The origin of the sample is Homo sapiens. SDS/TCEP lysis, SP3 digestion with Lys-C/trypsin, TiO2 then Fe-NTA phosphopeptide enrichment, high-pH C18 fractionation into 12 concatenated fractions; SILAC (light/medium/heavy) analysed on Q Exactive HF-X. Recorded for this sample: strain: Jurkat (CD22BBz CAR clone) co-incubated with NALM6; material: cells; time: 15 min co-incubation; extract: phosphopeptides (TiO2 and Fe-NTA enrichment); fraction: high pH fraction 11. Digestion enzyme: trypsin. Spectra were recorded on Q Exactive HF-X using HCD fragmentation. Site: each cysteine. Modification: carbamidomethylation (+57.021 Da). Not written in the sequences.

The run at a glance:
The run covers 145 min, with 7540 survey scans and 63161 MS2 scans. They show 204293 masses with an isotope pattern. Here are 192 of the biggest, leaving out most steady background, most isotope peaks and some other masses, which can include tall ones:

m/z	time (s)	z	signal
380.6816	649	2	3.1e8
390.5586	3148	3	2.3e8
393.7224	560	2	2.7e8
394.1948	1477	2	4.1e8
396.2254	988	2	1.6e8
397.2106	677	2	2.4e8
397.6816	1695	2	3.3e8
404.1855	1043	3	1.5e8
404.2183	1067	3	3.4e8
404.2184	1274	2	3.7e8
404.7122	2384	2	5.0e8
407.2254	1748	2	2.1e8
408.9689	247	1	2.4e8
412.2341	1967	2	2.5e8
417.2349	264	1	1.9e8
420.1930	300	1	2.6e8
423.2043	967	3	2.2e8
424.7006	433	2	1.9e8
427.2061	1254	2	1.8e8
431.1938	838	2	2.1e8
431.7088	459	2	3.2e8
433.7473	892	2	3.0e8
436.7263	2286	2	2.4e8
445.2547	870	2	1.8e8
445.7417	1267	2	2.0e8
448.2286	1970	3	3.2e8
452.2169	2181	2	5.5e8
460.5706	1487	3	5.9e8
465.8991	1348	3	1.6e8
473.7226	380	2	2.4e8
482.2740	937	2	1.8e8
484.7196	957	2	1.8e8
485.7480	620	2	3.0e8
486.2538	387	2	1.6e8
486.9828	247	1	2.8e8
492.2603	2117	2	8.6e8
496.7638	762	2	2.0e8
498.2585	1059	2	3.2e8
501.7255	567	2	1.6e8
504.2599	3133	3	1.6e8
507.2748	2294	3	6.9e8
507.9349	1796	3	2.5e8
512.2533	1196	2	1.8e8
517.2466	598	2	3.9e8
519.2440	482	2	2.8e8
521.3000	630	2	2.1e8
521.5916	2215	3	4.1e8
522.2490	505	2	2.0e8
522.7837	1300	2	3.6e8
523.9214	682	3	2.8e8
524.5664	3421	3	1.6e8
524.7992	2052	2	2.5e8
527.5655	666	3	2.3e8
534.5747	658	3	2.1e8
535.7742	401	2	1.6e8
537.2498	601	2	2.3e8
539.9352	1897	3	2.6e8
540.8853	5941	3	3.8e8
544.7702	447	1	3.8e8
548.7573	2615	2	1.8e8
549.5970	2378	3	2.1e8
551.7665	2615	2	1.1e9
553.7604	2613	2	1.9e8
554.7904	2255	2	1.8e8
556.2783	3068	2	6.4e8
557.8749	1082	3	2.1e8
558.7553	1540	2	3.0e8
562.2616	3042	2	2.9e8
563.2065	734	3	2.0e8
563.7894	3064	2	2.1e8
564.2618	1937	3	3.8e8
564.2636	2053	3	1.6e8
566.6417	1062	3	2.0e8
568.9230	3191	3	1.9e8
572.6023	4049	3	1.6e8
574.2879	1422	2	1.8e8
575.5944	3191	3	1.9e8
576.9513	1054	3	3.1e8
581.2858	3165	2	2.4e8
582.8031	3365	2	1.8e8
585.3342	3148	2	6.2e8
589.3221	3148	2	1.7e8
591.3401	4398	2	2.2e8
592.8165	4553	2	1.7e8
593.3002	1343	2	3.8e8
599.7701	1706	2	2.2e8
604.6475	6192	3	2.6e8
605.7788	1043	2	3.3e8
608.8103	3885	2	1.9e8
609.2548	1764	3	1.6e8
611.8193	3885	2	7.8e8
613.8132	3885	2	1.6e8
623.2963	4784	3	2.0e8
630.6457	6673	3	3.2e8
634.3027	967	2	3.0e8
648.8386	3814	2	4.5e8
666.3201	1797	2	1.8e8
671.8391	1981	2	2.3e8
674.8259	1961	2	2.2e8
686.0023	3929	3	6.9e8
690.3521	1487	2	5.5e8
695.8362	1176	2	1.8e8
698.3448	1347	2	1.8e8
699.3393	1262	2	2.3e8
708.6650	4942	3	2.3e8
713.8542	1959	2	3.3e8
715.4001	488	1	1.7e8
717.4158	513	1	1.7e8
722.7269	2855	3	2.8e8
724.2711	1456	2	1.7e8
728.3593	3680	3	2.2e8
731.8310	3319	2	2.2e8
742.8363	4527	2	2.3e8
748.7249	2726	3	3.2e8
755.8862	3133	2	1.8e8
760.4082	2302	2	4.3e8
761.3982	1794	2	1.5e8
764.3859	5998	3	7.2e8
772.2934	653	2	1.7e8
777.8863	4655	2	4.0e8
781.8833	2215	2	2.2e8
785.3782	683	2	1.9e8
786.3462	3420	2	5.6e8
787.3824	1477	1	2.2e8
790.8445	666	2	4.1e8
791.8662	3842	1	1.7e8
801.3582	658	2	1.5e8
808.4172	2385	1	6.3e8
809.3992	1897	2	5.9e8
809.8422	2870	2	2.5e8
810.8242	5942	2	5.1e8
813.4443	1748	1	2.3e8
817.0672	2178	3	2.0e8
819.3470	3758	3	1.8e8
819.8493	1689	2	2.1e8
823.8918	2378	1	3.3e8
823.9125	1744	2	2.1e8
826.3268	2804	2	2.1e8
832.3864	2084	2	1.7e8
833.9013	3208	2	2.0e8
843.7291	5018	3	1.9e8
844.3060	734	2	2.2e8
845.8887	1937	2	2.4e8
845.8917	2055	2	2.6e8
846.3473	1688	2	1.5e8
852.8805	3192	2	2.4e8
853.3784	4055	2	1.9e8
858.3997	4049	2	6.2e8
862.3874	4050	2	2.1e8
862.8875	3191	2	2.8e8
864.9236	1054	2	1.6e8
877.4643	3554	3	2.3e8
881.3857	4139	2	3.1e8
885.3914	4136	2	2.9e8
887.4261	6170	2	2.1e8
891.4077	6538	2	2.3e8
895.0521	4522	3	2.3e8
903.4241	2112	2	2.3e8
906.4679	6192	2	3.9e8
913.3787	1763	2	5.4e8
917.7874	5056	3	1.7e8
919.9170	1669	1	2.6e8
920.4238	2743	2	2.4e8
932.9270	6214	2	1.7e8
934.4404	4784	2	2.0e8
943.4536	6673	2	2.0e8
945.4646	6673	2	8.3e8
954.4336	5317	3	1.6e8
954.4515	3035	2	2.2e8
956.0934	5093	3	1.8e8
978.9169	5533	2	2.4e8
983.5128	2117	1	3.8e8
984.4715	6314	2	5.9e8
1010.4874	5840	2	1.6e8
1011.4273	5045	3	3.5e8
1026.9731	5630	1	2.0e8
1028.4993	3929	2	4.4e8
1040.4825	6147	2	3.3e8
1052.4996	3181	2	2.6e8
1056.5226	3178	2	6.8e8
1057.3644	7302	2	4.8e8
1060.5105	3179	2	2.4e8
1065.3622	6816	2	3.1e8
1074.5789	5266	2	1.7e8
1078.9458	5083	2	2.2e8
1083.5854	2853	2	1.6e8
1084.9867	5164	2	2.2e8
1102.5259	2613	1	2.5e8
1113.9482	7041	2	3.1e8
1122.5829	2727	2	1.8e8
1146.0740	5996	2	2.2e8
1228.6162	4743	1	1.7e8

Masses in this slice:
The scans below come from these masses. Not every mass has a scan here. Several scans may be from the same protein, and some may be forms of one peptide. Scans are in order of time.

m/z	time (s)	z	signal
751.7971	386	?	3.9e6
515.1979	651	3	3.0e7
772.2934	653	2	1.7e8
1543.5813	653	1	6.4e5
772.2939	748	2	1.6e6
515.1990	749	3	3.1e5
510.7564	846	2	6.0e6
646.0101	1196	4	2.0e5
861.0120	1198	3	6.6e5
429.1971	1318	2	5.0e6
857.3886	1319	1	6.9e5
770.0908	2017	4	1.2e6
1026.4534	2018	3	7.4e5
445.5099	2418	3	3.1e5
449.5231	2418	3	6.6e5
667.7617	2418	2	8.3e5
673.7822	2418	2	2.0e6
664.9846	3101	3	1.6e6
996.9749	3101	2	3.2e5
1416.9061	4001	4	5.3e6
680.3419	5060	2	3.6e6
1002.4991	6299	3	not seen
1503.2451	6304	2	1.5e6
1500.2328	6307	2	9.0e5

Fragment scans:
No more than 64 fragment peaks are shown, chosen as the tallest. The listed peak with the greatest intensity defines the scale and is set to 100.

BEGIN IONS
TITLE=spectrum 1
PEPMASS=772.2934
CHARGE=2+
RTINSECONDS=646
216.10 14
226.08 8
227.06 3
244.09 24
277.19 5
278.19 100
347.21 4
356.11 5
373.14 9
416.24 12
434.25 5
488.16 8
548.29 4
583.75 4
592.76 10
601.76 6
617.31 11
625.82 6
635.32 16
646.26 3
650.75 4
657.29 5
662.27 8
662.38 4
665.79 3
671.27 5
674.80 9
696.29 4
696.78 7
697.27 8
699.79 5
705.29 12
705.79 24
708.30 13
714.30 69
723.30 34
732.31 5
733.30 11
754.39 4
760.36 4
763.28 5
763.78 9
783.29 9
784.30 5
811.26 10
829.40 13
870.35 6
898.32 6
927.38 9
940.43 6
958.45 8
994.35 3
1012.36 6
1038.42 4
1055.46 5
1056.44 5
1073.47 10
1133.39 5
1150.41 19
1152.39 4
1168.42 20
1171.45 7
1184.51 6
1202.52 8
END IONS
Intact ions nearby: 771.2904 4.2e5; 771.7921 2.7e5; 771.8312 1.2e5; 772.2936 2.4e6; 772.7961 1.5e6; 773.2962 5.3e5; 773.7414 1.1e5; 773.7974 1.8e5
What each peak is:
mz,ion
278.19,y2
646.26,y5
733.30,y6
870.35,y7
927.38,y8
1171.45,y10
650.75,y11²⁺
244.09,b2
373.14,b3
488.16,b4
898.32,b8
1012.36,b9
347.21,y3-H3PO4
434.25,y4-H3PO4
548.29,y5-H3PO4
635.32,y6-H3PO4
829.40,y8-H3PO4
958.45,y9-H3PO4
1038.42,y9-H2O
1073.47,y10-H3PO4
1202.52,y11-H3PO4
601.76,y11-H3PO4²⁺
226.08,b2-H2O
227.06,b2-NH3
356.11,b3-NH3
994.35,b9-H2O
1168.42,b11-H3PO4
216.10,a2
723.30,precursor-H3PO4²⁺
763.28,precursor-H2O²⁺
763.78,precursor-NH3²⁺
Likeliest peptide: NEEDEGHSNSS(ph)PR(+6)
Certainty: 0.98
From: Heterogeneous nuclear ribonucleoprotein D0 (HNRNPD, Q14103)

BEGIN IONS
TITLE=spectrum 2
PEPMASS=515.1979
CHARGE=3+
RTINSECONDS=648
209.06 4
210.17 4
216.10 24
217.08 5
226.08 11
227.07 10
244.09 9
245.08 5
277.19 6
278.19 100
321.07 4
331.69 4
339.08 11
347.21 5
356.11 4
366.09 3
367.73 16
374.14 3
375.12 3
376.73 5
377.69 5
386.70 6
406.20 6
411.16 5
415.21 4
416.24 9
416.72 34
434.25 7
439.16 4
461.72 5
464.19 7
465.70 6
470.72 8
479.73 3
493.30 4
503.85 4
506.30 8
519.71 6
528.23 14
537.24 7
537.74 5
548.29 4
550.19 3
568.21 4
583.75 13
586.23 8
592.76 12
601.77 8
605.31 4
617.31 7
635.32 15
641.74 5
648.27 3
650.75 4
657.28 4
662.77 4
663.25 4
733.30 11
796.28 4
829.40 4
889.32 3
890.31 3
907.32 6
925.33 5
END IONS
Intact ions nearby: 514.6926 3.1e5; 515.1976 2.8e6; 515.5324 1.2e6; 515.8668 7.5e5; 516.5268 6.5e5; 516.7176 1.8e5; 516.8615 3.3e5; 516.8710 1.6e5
The same neutral mass as scan 1, in a different charge state and at about the same time. Recurring here: scan 1's b2, y2, y6 and y11²⁺.
What each peak is:
mz,ion
278.19,y2
733.30,y6
464.19,y8²⁺
586.23,y10²⁺
650.75,y11²⁺
244.09,b2
347.21,y3-H3PO4
434.25,y4-H3PO4
548.29,y5-H3PO4
635.32,y6-H3PO4
386.70,y7-H3PO4²⁺
829.40,y8-H3PO4
415.21,y8-H3PO4²⁺
479.73,y9-H3PO4²⁺
519.71,y9-H2O²⁺
537.24,y10-H3PO4²⁺
601.77,y11-H3PO4²⁺
641.74,y11-H2O²⁺
226.08,b2-H2O
227.07,b2-NH3
356.11,b3-NH3
216.10,a2
217.08,int. ED-CO
245.08,int. ED
411.16,int. EGHS
Likeliest peptide: NEEDEGHSNSS(ph)PR(+6)
Certainty: 0.95
From: Heterogeneous nuclear ribonucleoprotein D0 (HNRNPD, Q14103)

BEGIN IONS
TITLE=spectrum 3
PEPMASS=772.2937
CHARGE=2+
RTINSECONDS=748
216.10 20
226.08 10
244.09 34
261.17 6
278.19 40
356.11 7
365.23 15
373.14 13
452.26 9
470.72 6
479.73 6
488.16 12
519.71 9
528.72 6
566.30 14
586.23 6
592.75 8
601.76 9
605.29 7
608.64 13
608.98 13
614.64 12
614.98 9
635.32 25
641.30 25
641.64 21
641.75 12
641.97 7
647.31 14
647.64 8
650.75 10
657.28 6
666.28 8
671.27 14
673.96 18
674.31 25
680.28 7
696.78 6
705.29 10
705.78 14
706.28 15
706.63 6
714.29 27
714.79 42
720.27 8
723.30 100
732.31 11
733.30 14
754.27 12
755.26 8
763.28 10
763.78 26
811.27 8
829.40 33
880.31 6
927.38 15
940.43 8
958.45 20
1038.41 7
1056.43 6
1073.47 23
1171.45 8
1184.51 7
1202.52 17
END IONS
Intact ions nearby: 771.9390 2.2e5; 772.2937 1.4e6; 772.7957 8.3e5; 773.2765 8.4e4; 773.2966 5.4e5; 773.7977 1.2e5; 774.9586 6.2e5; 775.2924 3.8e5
The same precursor as scan 1, but 2 min later. A modification may sit on another residue here, which would move the fragments between the two sites. Shared peaks include scan 1's b2, b3, b4, y2, y6, y8, y10 and y11²⁺.
What each peak is:
mz,ion
278.19,y2
365.23,y3
452.26,y4
566.30,y5
733.30,y6
927.38,y8
1056.43,y9
528.72,y9²⁺
1171.45,y10
586.23,y10²⁺
650.75,y11²⁺
244.09,b2
373.14,b3
488.16,b4
261.17,y2-NH3
635.32,y6-H3PO4
829.40,y8-H3PO4
958.45,y9-H3PO4
1038.41,y9-H2O
479.73,y9-H3PO4²⁺
519.71,y9-H2O²⁺
1073.47,y10-H3PO4
1202.52,y11-H3PO4
601.76,y11-H3PO4²⁺
641.75,y11-H2O²⁺
666.28,y12-H3PO4²⁺
706.28,y12-H2O²⁺
226.08,b2-H2O
356.11,b3-NH3
880.31,b8-H3PO4
216.10,a2
723.30,precursor-H3PO4²⁺
763.28,precursor-H2O²⁺
763.78,precursor-NH3²⁺
Likeliest peptide: NEEDEGHS(ph)NSSPR(+6)
Certainty: 0.95
From: Heterogeneous nuclear ribonucleoprotein D0 (HNRNPD, Q14103)

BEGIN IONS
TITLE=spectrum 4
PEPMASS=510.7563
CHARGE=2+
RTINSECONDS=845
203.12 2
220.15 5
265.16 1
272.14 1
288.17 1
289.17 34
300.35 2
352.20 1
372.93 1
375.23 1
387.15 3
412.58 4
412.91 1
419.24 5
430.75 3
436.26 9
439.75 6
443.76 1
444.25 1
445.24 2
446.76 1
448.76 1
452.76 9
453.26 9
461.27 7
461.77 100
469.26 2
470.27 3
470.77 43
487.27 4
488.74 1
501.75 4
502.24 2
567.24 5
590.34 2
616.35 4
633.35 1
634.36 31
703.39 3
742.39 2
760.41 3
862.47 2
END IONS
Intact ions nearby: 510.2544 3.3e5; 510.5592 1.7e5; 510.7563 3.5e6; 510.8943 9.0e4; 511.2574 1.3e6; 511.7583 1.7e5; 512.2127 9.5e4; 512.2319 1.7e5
What each peak is:
mz,ion
436.26,y4
634.36,y6
220.15,b2
387.15,b3
265.16,y2-NH3
419.24,y4-NH3
616.35,y6-H2O
703.39,y7-H3PO4
352.20,y7-H3PO4²⁺
760.41,y8-H3PO4
203.12,b2-NH3
289.17,b3-H3PO4
487.27,b5-H3PO4
567.24,b5-H2O
742.39,b8-H3PO4
461.77,precursor-H3PO4²⁺
501.75,precursor-H2O²⁺
502.24,precursor-NH3²⁺
Likeliest peptide: R(+6)GS(ph)PTPGTR(+6)
Certainty: 0.99
From: Inositol-trisphosphate 3-kinase B (ITPKB, P27987)

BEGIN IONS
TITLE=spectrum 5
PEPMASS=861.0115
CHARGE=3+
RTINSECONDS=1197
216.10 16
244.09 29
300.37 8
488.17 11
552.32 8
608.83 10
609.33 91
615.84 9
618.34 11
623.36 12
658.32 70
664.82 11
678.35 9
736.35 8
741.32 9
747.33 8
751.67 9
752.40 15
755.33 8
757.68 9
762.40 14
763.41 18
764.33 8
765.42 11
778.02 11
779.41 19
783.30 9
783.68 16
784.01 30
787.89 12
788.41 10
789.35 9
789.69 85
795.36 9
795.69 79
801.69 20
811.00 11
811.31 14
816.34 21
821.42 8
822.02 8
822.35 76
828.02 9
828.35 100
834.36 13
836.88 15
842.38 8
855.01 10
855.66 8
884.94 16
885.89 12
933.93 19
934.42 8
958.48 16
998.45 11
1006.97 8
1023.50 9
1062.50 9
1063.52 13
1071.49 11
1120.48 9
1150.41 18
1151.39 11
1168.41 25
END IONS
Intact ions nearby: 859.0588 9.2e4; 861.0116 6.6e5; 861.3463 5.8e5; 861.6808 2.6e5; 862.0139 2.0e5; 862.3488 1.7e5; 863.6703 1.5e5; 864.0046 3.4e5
What each peak is:
mz,ion
552.32,y5
623.36,y6
752.40,y7
658.32,y11²⁺
885.89,y15²⁺
244.09,b2
488.17,b4
821.42,y8-H3PO4
958.48,y9-H3PO4
609.33,y11-H3PO4²⁺
736.35,y13-H3PO4²⁺
836.88,y15-H3PO4²⁺
933.93,y17-H3PO4²⁺
998.45,y18-H3PO4²⁺
1120.48,y20-H3PO4²⁺
1168.41,b11-H3PO4
216.10,a2
828.35,precursor-H3PO4³⁺
855.01,precursor-H2O³⁺
Likeliest peptide: NEEDEGHSNSS(ph)PR(+6)HS(ph)EAATAQR(+6)
Certainty: 0.95
From: Heterogeneous nuclear ribonucleoprotein D0 (HNRNPD, Q14103)

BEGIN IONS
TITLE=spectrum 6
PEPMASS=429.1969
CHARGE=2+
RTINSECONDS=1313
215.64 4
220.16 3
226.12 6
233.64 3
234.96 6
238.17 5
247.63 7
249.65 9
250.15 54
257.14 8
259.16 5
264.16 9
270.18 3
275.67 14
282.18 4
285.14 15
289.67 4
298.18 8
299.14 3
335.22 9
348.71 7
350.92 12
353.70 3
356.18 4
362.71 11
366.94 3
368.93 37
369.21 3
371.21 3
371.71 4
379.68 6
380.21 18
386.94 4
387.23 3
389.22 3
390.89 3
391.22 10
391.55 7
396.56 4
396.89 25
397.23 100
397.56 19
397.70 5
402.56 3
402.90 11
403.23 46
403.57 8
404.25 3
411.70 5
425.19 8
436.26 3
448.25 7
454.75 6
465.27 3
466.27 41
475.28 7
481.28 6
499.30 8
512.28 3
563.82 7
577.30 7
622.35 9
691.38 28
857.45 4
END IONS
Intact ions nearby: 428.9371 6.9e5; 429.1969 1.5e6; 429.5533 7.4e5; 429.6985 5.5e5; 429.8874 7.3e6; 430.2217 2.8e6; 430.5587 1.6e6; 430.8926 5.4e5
What each peak is:
mz,ion
238.17,y2
335.22,y3
285.14,b2
220.16,y2-H2O
404.25,y4-H3PO4
475.28,y5-H3PO4
622.35,y6-H3PO4
425.19,b4-H3PO4
257.14,a2
380.21,precursor-H3PO4²⁺
Likeliest peptide: HFAS(ph)PSK(+4)
Certainty: 0.85
From: Transcription factor IIIA (GTF3A, Q92664)

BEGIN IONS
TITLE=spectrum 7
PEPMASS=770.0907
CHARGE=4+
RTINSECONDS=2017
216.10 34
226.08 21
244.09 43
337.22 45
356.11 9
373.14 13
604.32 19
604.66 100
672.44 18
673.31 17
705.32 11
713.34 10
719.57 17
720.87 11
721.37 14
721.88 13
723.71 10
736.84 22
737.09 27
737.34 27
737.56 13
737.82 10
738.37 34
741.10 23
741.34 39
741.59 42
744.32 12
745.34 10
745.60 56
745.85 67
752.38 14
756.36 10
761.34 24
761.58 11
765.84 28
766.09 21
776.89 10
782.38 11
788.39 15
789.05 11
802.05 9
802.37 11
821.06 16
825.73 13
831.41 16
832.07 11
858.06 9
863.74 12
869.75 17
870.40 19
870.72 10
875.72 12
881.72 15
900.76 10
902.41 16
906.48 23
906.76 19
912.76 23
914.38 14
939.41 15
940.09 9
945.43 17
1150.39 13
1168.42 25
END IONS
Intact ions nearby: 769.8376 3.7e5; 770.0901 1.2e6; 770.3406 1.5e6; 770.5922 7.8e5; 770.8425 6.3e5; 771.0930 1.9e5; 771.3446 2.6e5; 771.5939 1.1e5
What each peak is:
mz,ion
337.22,y2
776.89,y13²⁺
906.48,y15²⁺
604.66,y15³⁺
756.36,y19³⁺
802.05,y20³⁺
821.06,y21³⁺
902.41,y23³⁺
945.43,y24³⁺
244.09,b2
373.14,b3
914.38,b24³⁺
226.08,b2-H2O
356.11,b3-NH3
1168.42,b11-H3PO4
216.10,a2
745.60,precursor-H3PO4⁴⁺
765.84,precursor-NH3⁴⁺
745.85,precursor-H3PO4⁴⁺ isotope
766.09,precursor-NH3⁴⁺ isotope
Likeliest peptide: NEEDEGHSNSS(ph)PR(+6)HSEAATAQR(+6)EEWK(+4)
Certainty: 0.50
Close rivals: NEEDEGHS(ph)NSSPR(+6)HSEAATAQR(+6)EEWK(+4) (0.10); NEEDEGHSNS(ph)SPR(+6)HSEAATAQR(+6)EEWK(+4) (0.10)
Localization is not certain.
From: Heterogeneous nuclear ribonucleoprotein D0 (HNRNPD, Q14103), if the peptide is right

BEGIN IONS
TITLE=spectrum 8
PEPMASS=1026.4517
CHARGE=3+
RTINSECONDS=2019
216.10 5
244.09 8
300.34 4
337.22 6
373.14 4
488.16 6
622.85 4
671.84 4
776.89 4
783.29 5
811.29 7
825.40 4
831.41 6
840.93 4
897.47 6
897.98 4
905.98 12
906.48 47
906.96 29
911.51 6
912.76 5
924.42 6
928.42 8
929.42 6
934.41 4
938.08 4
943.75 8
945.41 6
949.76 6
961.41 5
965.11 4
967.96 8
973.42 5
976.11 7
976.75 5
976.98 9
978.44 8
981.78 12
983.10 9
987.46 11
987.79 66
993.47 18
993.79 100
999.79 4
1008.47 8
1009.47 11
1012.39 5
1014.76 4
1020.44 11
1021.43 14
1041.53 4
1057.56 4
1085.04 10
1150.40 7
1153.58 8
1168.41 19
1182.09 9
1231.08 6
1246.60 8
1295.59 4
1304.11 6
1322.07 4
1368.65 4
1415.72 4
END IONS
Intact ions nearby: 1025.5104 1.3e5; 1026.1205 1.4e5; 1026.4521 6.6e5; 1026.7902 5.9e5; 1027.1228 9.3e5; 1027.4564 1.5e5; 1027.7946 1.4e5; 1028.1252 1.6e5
Relative to scan 5, this peptide measures about 496.32 Da heavier. Recurring here: that scan's b2 and b4. Shifted by that mass, divided by the ion's charge: that scan's y11²⁺ to 906.48 (y15²⁺ here).
What each peak is:
mz,ion
337.22,y2
1057.56,y8
1415.72,y12
776.89,y13²⁺
906.48,y15²⁺
1231.08,y21²⁺
1295.59,y22²⁺
244.09,b2
373.14,b3
488.16,b4
811.29,b7
897.47,y15-H2O²⁺
1041.53,y18-H3PO4²⁺
1085.04,y19-H3PO4²⁺
1153.58,y20-H3PO4²⁺
1182.09,y21-H3PO4²⁺
1246.60,y22-H3PO4²⁺
1304.11,y23-H3PO4²⁺
1368.65,y24-H3PO4²⁺
1168.41,b11-H3PO4
1322.07,b24-H3PO4²⁺
216.10,a2
783.29,a7
993.79,precursor-H3PO4³⁺
1020.44,precursor-H2O³⁺
Likeliest peptide: NEEDEGHSNSS(ph)PR(+6)HSEAATAQR(+6)EEWK(+4)
Certainty: 0.80
From: Heterogeneous nuclear ribonucleoprotein D0 (HNRNPD, Q14103), if the peptide is right

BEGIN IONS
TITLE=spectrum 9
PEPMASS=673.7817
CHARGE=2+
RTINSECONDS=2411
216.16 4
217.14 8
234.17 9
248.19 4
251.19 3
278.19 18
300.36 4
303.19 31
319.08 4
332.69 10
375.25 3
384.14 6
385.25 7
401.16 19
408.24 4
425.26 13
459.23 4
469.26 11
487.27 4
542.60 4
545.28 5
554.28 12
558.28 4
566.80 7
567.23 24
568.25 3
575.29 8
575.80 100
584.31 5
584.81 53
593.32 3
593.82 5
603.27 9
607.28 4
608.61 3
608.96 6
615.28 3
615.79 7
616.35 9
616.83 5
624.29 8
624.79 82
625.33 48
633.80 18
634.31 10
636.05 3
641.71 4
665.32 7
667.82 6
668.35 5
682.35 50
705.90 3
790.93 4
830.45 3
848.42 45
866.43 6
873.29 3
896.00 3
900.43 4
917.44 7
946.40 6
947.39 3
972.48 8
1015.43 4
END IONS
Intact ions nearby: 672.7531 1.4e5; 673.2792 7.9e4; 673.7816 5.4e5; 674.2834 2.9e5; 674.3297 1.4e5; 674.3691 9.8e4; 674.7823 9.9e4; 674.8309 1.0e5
What each peak is:
mz,ion
425.26,y3
682.35,y5
946.40,y7
234.17,b2
401.16,b3
408.24,y3-NH3
665.32,y5-NH3
848.42,y7-H3PO4
1015.43,y8-H3PO4
216.16,b2-H2O
217.14,b2-NH3
303.19,b3-H3PO4
384.14,b3-NH3
624.79,precursor-H3PO4²⁺
Likeliest peptide: AR(+6)S(ph)PS(ph)PCPFR(+6)
Certainty: 0.60
From: Inositol-trisphosphate 3-kinase B (ITPKB, P27987), if the peptide is right

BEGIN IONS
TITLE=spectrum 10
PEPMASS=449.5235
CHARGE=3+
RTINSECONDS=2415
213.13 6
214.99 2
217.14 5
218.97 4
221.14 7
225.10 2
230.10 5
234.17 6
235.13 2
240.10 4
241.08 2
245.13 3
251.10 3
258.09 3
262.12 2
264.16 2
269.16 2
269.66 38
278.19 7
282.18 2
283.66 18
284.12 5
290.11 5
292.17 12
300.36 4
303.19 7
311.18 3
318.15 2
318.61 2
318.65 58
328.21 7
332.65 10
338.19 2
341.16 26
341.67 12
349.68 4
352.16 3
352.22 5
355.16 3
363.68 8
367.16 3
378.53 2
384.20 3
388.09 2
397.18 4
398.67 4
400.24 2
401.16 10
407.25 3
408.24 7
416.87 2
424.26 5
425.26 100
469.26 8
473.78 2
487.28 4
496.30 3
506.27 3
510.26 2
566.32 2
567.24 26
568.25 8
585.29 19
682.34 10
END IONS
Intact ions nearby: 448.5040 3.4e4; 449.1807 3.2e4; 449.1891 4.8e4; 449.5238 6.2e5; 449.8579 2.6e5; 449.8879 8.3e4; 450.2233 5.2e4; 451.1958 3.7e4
What each peak is:
mz,ion
328.21,y2
425.26,y3
213.13,y3²⁺
585.29,y4
682.34,y5
341.67,y5²⁺
234.17,b2
401.16,b3
311.18,y2-NH3
407.25,y3-H2O
408.24,y3-NH3
217.14,b2-NH3
303.19,b3-H3PO4
400.24,b4-H3PO4
567.24,b5-H3PO4
284.12,b5-H3PO4²⁺
332.65,b6-H3PO4²⁺
416.87,precursor-H3PO4³⁺
230.10,int. PC-CO
245.13,int. PF
258.09,int. PC
Likeliest peptide: AR(+6)S(ph)PS(ph)PCPFR(+6)
Certainty: 0.99
From: Inositol-trisphosphate 3-kinase B (ITPKB, P27987)

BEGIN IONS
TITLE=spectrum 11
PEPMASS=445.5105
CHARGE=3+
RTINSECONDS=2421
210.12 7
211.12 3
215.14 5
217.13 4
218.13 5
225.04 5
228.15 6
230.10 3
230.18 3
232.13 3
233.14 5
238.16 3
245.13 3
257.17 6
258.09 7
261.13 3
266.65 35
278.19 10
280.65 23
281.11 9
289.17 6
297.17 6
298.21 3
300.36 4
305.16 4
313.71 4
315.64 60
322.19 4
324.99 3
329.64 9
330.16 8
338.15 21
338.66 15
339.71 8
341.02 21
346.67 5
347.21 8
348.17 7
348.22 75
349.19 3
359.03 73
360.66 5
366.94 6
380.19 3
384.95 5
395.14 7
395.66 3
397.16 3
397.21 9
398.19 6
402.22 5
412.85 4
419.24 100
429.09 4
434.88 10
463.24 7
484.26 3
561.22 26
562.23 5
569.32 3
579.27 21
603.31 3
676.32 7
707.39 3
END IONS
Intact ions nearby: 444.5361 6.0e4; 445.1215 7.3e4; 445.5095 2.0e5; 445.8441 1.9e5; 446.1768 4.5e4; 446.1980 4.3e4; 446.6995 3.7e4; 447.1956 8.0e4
What each peak is:
mz,ion
322.19,y2
419.24,y3
210.12,y3²⁺
579.27,y4
676.32,y5
338.66,y5²⁺
228.15,b2
395.14,b3
305.16,y2-NH3
402.22,y3-NH3
330.16,y5-NH3²⁺
211.12,b2-NH3
297.17,b3-H3PO4
561.22,b5-H3PO4
281.11,b5-H3PO4²⁺
329.64,b6-H3PO4²⁺
412.85,precursor-H3PO4³⁺
Likeliest peptide: ARS(ph)PS(ph)PCPFR
Certainty: 0.99
From: Inositol-trisphosphate 3-kinase B (ITPKB, P27987)

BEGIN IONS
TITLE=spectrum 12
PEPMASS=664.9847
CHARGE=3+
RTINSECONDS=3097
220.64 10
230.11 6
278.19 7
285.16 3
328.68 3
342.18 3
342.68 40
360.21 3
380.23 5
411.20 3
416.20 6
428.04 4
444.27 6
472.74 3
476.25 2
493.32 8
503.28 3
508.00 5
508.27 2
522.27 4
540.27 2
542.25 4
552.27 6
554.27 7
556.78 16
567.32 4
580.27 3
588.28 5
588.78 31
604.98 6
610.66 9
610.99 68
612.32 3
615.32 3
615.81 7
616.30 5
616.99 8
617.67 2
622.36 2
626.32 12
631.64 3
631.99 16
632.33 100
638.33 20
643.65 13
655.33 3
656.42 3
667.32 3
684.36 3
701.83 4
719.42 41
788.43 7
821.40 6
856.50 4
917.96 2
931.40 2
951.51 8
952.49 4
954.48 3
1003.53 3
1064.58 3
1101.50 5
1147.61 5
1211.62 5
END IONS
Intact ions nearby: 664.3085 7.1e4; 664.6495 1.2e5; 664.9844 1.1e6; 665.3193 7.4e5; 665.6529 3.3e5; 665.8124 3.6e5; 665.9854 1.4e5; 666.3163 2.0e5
What each peak is:
mz,ion
380.23,y3
493.32,y4
622.36,y5
719.42,y6
360.21,y6²⁺
220.64,b3²⁺
285.16,b4²⁺
684.36,b5
342.68,b5²⁺
416.20,b6²⁺
472.74,b7²⁺
554.27,b8²⁺
788.43,y7-H3PO4
951.51,y8-H3PO4
476.25,y8-H3PO4²⁺
1064.58,y9-H3PO4
1211.62,y10-H3PO4
667.32,b5-NH3
588.78,b9-H3PO4²⁺
701.83,b11-H3PO4²⁺
632.33,precursor-H3PO4³⁺
643.65,precursor-CH4SO³⁺
Likeliest peptide: R(+6)R(+6)DEDM(ox)LYS(ph)PELAQR(+6)
Certainty: 0.99
From: WW domain-binding protein 11 (WBP11, Q9Y2W2)

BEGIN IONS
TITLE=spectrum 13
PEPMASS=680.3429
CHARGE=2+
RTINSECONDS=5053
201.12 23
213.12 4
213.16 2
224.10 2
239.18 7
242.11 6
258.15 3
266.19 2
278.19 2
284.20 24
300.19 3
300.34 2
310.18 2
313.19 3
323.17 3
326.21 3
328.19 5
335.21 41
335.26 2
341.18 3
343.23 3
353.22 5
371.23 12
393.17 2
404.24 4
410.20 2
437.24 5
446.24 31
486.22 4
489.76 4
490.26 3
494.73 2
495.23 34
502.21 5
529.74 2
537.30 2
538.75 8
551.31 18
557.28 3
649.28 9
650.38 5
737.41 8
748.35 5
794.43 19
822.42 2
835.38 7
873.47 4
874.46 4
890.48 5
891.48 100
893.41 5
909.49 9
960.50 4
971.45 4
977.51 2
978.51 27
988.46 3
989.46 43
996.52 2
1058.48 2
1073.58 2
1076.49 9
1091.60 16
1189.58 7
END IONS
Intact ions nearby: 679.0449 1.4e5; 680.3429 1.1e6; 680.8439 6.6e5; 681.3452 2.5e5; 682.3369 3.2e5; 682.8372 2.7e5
What each peak is:
mz,ion
335.21,y3
502.21,y4
649.28,y5
748.35,y6
835.38,y7
989.46,y9
495.23,y9²⁺
1076.49,y10
538.75,y10²⁺
1189.58,y11
284.20,b3
371.23,b4
404.24,y4-H3PO4
551.31,y5-H3PO4
650.38,y6-H3PO4
737.41,y7-H3PO4
794.43,y8-H3PO4
891.48,y9-H3PO4
971.45,y9-H2O
446.24,y9-H3PO4²⁺
486.22,y9-H2O²⁺
978.51,y10-H3PO4
1058.48,y10-H2O
489.76,y10-H3PO4²⁺
529.74,y10-H2O²⁺
1091.60,y11-H3PO4
266.19,b3-H2O
353.22,b4-H2O
343.23,a4
201.12,int. LS
213.16,int. VL
224.10,int. SPG-H2O
242.11,int. SPG
300.19,int. VLS
341.18,int. PGSV
Likeliest peptide: AVLSPGSVFS(ph)PGR(+6)
Certainty: 0.99
From: Inositol-trisphosphate 3-kinase B (ITPKB, P27987)

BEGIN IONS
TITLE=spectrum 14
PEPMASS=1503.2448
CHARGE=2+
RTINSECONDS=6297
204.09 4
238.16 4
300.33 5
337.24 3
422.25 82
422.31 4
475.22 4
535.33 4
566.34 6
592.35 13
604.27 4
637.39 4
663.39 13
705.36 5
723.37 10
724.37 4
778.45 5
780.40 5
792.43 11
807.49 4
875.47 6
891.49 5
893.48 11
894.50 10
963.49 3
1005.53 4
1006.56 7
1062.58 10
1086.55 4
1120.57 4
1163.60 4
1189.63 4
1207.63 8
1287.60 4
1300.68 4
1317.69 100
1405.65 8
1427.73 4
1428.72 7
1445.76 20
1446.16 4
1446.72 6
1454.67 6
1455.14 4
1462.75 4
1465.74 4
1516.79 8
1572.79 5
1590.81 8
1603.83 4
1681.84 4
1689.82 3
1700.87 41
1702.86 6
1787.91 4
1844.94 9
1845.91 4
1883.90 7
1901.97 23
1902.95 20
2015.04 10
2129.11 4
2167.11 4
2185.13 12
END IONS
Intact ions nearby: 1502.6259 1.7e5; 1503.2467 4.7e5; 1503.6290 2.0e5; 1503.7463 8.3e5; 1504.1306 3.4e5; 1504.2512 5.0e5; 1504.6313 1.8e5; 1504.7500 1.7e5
What each peak is:
mz,ion
238.16,y2
422.25,y4
535.33,y5
592.35,y6
663.39,y7
792.43,y8
891.49,y9
1005.53,y10
1062.58,y11
1163.60,y12
1317.69,y14
1445.76,y15
1516.79,y16
1603.83,y17
1700.87,y18
1787.91,y19
1844.94,y20
1901.97,y21
2015.04,y22
2185.13,y24
1300.68,y14-NH3
1427.73,y15-H2O
1428.72,y15-NH3
1883.90,y21-H2O
2167.11,y24-H2O
723.37,b8-H3PO4
780.40,b9-H3PO4
893.48,b10-H3PO4
1006.56,b11-H3PO4
1086.55,b11-H2O
1207.63,b14-H3PO4
1287.60,b14-H2O
1462.75,b17-H3PO4
1590.81,b18-H3PO4
1845.91,b21-H3PO4
1902.95,b22-H3PO4
Likeliest peptide: VEGGS(ph)PTLGLLGGSPSAQPGTGNVEAGIPSGR(+6)
Certainty: 0.90
Close rivals: VEGGSPT(ph)LGLLGGSPSAQPGTGNVEAGIPSGR(+6) (0.05)
Localization is not certain.
From: Inositol-trisphosphate 3-kinase B (ITPKB, P27987)

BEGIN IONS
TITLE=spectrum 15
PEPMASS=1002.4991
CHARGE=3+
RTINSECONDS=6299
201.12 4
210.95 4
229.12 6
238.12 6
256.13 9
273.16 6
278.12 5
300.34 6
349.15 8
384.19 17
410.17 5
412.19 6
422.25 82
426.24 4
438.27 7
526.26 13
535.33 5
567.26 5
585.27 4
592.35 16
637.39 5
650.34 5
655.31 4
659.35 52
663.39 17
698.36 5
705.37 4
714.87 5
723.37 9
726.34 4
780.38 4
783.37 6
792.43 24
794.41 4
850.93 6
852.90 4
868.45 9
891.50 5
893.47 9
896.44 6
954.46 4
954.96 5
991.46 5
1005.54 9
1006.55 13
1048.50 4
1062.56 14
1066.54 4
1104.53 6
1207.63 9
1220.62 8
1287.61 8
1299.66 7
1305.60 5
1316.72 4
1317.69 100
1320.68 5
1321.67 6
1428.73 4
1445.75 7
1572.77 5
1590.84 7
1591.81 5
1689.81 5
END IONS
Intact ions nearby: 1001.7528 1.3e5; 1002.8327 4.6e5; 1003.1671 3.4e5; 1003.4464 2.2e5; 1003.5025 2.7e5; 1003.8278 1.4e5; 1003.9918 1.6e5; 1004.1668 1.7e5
The same neutral mass as scan 14, in a different charge state and at about the same time. Shared peaks include scan 14's y6, y7, y8, y9, y10, y11, y14 and y15.
What each peak is:
mz,ion
422.25,y4
535.33,y5
592.35,y6
663.39,y7
792.43,y8
891.50,y9
1005.54,y10
1062.56,y11
1220.62,y13
1317.69,y14
659.35,y14²⁺
1445.75,y15
723.37,y15²⁺
850.93,y18²⁺
229.12,b2
991.46,b10
1104.53,b11
1305.60,b14
1299.66,y14-H2O
650.34,y14-H2O²⁺
1428.73,y15-NH3
714.87,y15-NH3²⁺
412.19,b5-H3PO4
780.38,b9-H3PO4
893.47,b10-H3PO4
1006.55,b11-H3PO4
1207.63,b14-H3PO4
1287.61,b14-H2O
1590.84,b18-H3PO4
201.12,a2
238.12,int. PSA-H2O
256.13,int. PSA
384.19,int. PSAQ
526.26,int. PGTGNV
Likeliest peptide: VEGGS(ph)PTLGLLGGSPSAQPGTGNVEAGIPSGR(+6)
Certainty: 0.90
Close rivals: VEGGSPT(ph)LGLLGGSPSAQPGTGNVEAGIPSGR(+6) (0.10)
Localization is not certain.
From: Inositol-trisphosphate 3-kinase B (ITPKB, P27987)

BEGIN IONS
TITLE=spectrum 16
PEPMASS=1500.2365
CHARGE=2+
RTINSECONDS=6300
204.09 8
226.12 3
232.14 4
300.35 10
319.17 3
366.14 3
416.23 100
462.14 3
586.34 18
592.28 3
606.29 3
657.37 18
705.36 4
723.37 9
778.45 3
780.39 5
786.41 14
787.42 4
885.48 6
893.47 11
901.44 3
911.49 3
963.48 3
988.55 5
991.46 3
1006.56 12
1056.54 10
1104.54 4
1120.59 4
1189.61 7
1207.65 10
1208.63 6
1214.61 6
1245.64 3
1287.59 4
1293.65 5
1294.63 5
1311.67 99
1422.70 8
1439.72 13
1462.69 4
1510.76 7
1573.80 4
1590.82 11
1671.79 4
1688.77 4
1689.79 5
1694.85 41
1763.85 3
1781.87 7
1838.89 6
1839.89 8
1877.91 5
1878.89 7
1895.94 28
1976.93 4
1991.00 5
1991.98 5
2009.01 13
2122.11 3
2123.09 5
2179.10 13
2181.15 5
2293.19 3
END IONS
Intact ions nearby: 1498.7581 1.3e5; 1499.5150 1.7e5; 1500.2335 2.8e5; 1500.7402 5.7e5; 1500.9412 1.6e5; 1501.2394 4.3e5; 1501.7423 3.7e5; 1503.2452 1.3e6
Relative to scan 14, the neutral mass is about 6.02 Da lighter. Moved by the same mass: scan 14's y2 to 232.14, y4 to 416.23, y6 to 586.34, y7 to 657.37, y8 to 786.41.
What each peak is:
mz,ion
232.14,y2
319.17,y3
416.23,y4
586.34,y6
657.37,y7
786.41,y8
885.48,y9
1056.54,y11
1214.61,y13
1311.67,y14
1439.72,y15
1510.76,y16
1694.85,y18
1781.87,y19
1838.89,y20
1895.94,y21
2009.01,y22
2122.11,y23
2179.10,y24
1245.64,y27²⁺
991.46,b10
1104.54,b11
1688.77,b18
1293.65,y14-H2O
1294.63,y14-NH3
1422.70,y15-NH3
1763.85,y19-H2O
1877.91,y21-H2O
1878.89,y21-NH3
1991.00,y22-H2O
1991.98,y22-NH3
723.37,b8-H3PO4
780.39,b9-H3PO4
893.47,b10-H3PO4
1006.56,b11-H3PO4
1120.59,b13-H3PO4
1207.65,b14-H3PO4
1287.59,b14-H2O
1590.82,b18-H3PO4
1671.79,b18-NH3
226.12,int. QP
1689.79,b18 isotope
1839.89,y20 isotope
Likeliest peptide: VEGGS(ph)PTLGLLGGSPSAQPGTGNVEAGIPSGR
Certainty: 0.95
From: Inositol-trisphosphate 3-kinase B (ITPKB, P27987)

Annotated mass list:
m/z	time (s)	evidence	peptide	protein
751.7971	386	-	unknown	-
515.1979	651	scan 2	NEEDEGHSNSS(ph)PR(+6)	HNRNPD
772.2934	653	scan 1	NEEDEGHSNSS(ph)PR(+6)	HNRNPD
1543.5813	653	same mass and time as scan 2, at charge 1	NEEDEGHSNSS(ph)PR(+6)	HNRNPD
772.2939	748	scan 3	NEEDEGHS(ph)NSSPR(+6)	HNRNPD
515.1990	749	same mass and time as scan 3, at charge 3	NEEDEGHS(ph)NSSPR(+6)	HNRNPD
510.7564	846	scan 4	R(+6)GS(ph)PTPGTR(+6)	ITPKB
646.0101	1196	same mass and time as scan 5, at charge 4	NEEDEGHSNSS(ph)PR(+6)HS(ph)EAATAQR(+6)	HNRNPD
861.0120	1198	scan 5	NEEDEGHSNSS(ph)PR(+6)HS(ph)EAATAQR(+6)	HNRNPD
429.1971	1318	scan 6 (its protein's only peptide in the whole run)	HFAS(ph)PSK(+4)	GTF3A (rests on one peptide)
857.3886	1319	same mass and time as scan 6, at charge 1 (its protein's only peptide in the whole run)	HFAS(ph)PSK(+4)	GTF3A (rests on one peptide)
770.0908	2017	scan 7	NEEDEGHSNSS(ph)PR(+6)HSEAATAQR(+6)EEWK(+4) (uncertain)	HNRNPD, if the peptide is right
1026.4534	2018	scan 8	NEEDEGHSNSS(ph)PR(+6)HSEAATAQR(+6)EEWK(+4) (uncertain)	HNRNPD, if the peptide is right
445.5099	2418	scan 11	ARS(ph)PS(ph)PCPFR	ITPKB
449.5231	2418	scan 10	AR(+6)S(ph)PS(ph)PCPFR(+6)	ITPKB
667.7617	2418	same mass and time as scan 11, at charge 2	ARS(ph)PS(ph)PCPFR	ITPKB
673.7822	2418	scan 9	AR(+6)S(ph)PS(ph)PCPFR(+6) (uncertain)	ITPKB, if the peptide is right
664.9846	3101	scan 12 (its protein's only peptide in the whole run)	R(+6)R(+6)DEDM(ox)LYS(ph)PELAQR(+6)	WBP11 (rests on one peptide)
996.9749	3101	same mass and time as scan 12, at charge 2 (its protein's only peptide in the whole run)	R(+6)R(+6)DEDM(ox)LYS(ph)PELAQR(+6)	WBP11 (rests on one peptide)
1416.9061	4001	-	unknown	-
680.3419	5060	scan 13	AVLSPGSVFS(ph)PGR(+6)	ITPKB
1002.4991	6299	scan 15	VEGGS(ph)PTLGLLGGSPSAQPGTGNVEAGIPSGR(+6) (site uncertain)	ITPKB
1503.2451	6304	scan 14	VEGGS(ph)PTLGLLGGSPSAQPGTGNVEAGIPSGR(+6) (site uncertain)	ITPKB
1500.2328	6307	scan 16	VEGGS(ph)PTLGLLGGSPSAQPGTGNVEAGIPSGR	ITPKB

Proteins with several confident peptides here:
- Scans 1, 2, 3 and 5: 2 peptides of Heterogeneous nuclear ribonucleoprotein D0 (HNRNPD, Q14103). These scans cover residues 73-94 of its 355 residues. Scans 7 and 8 may belong here too.
- Scans 4, 10, 11, 13, 14, 15 and 16: 4 peptides of Inositol-trisphosphate 3-kinase B (ITPKB, P27987). These scans cover residues 40-52, 172-181, 278-286 and 443-474 of its 946 residues. Scan 9 may belong here too.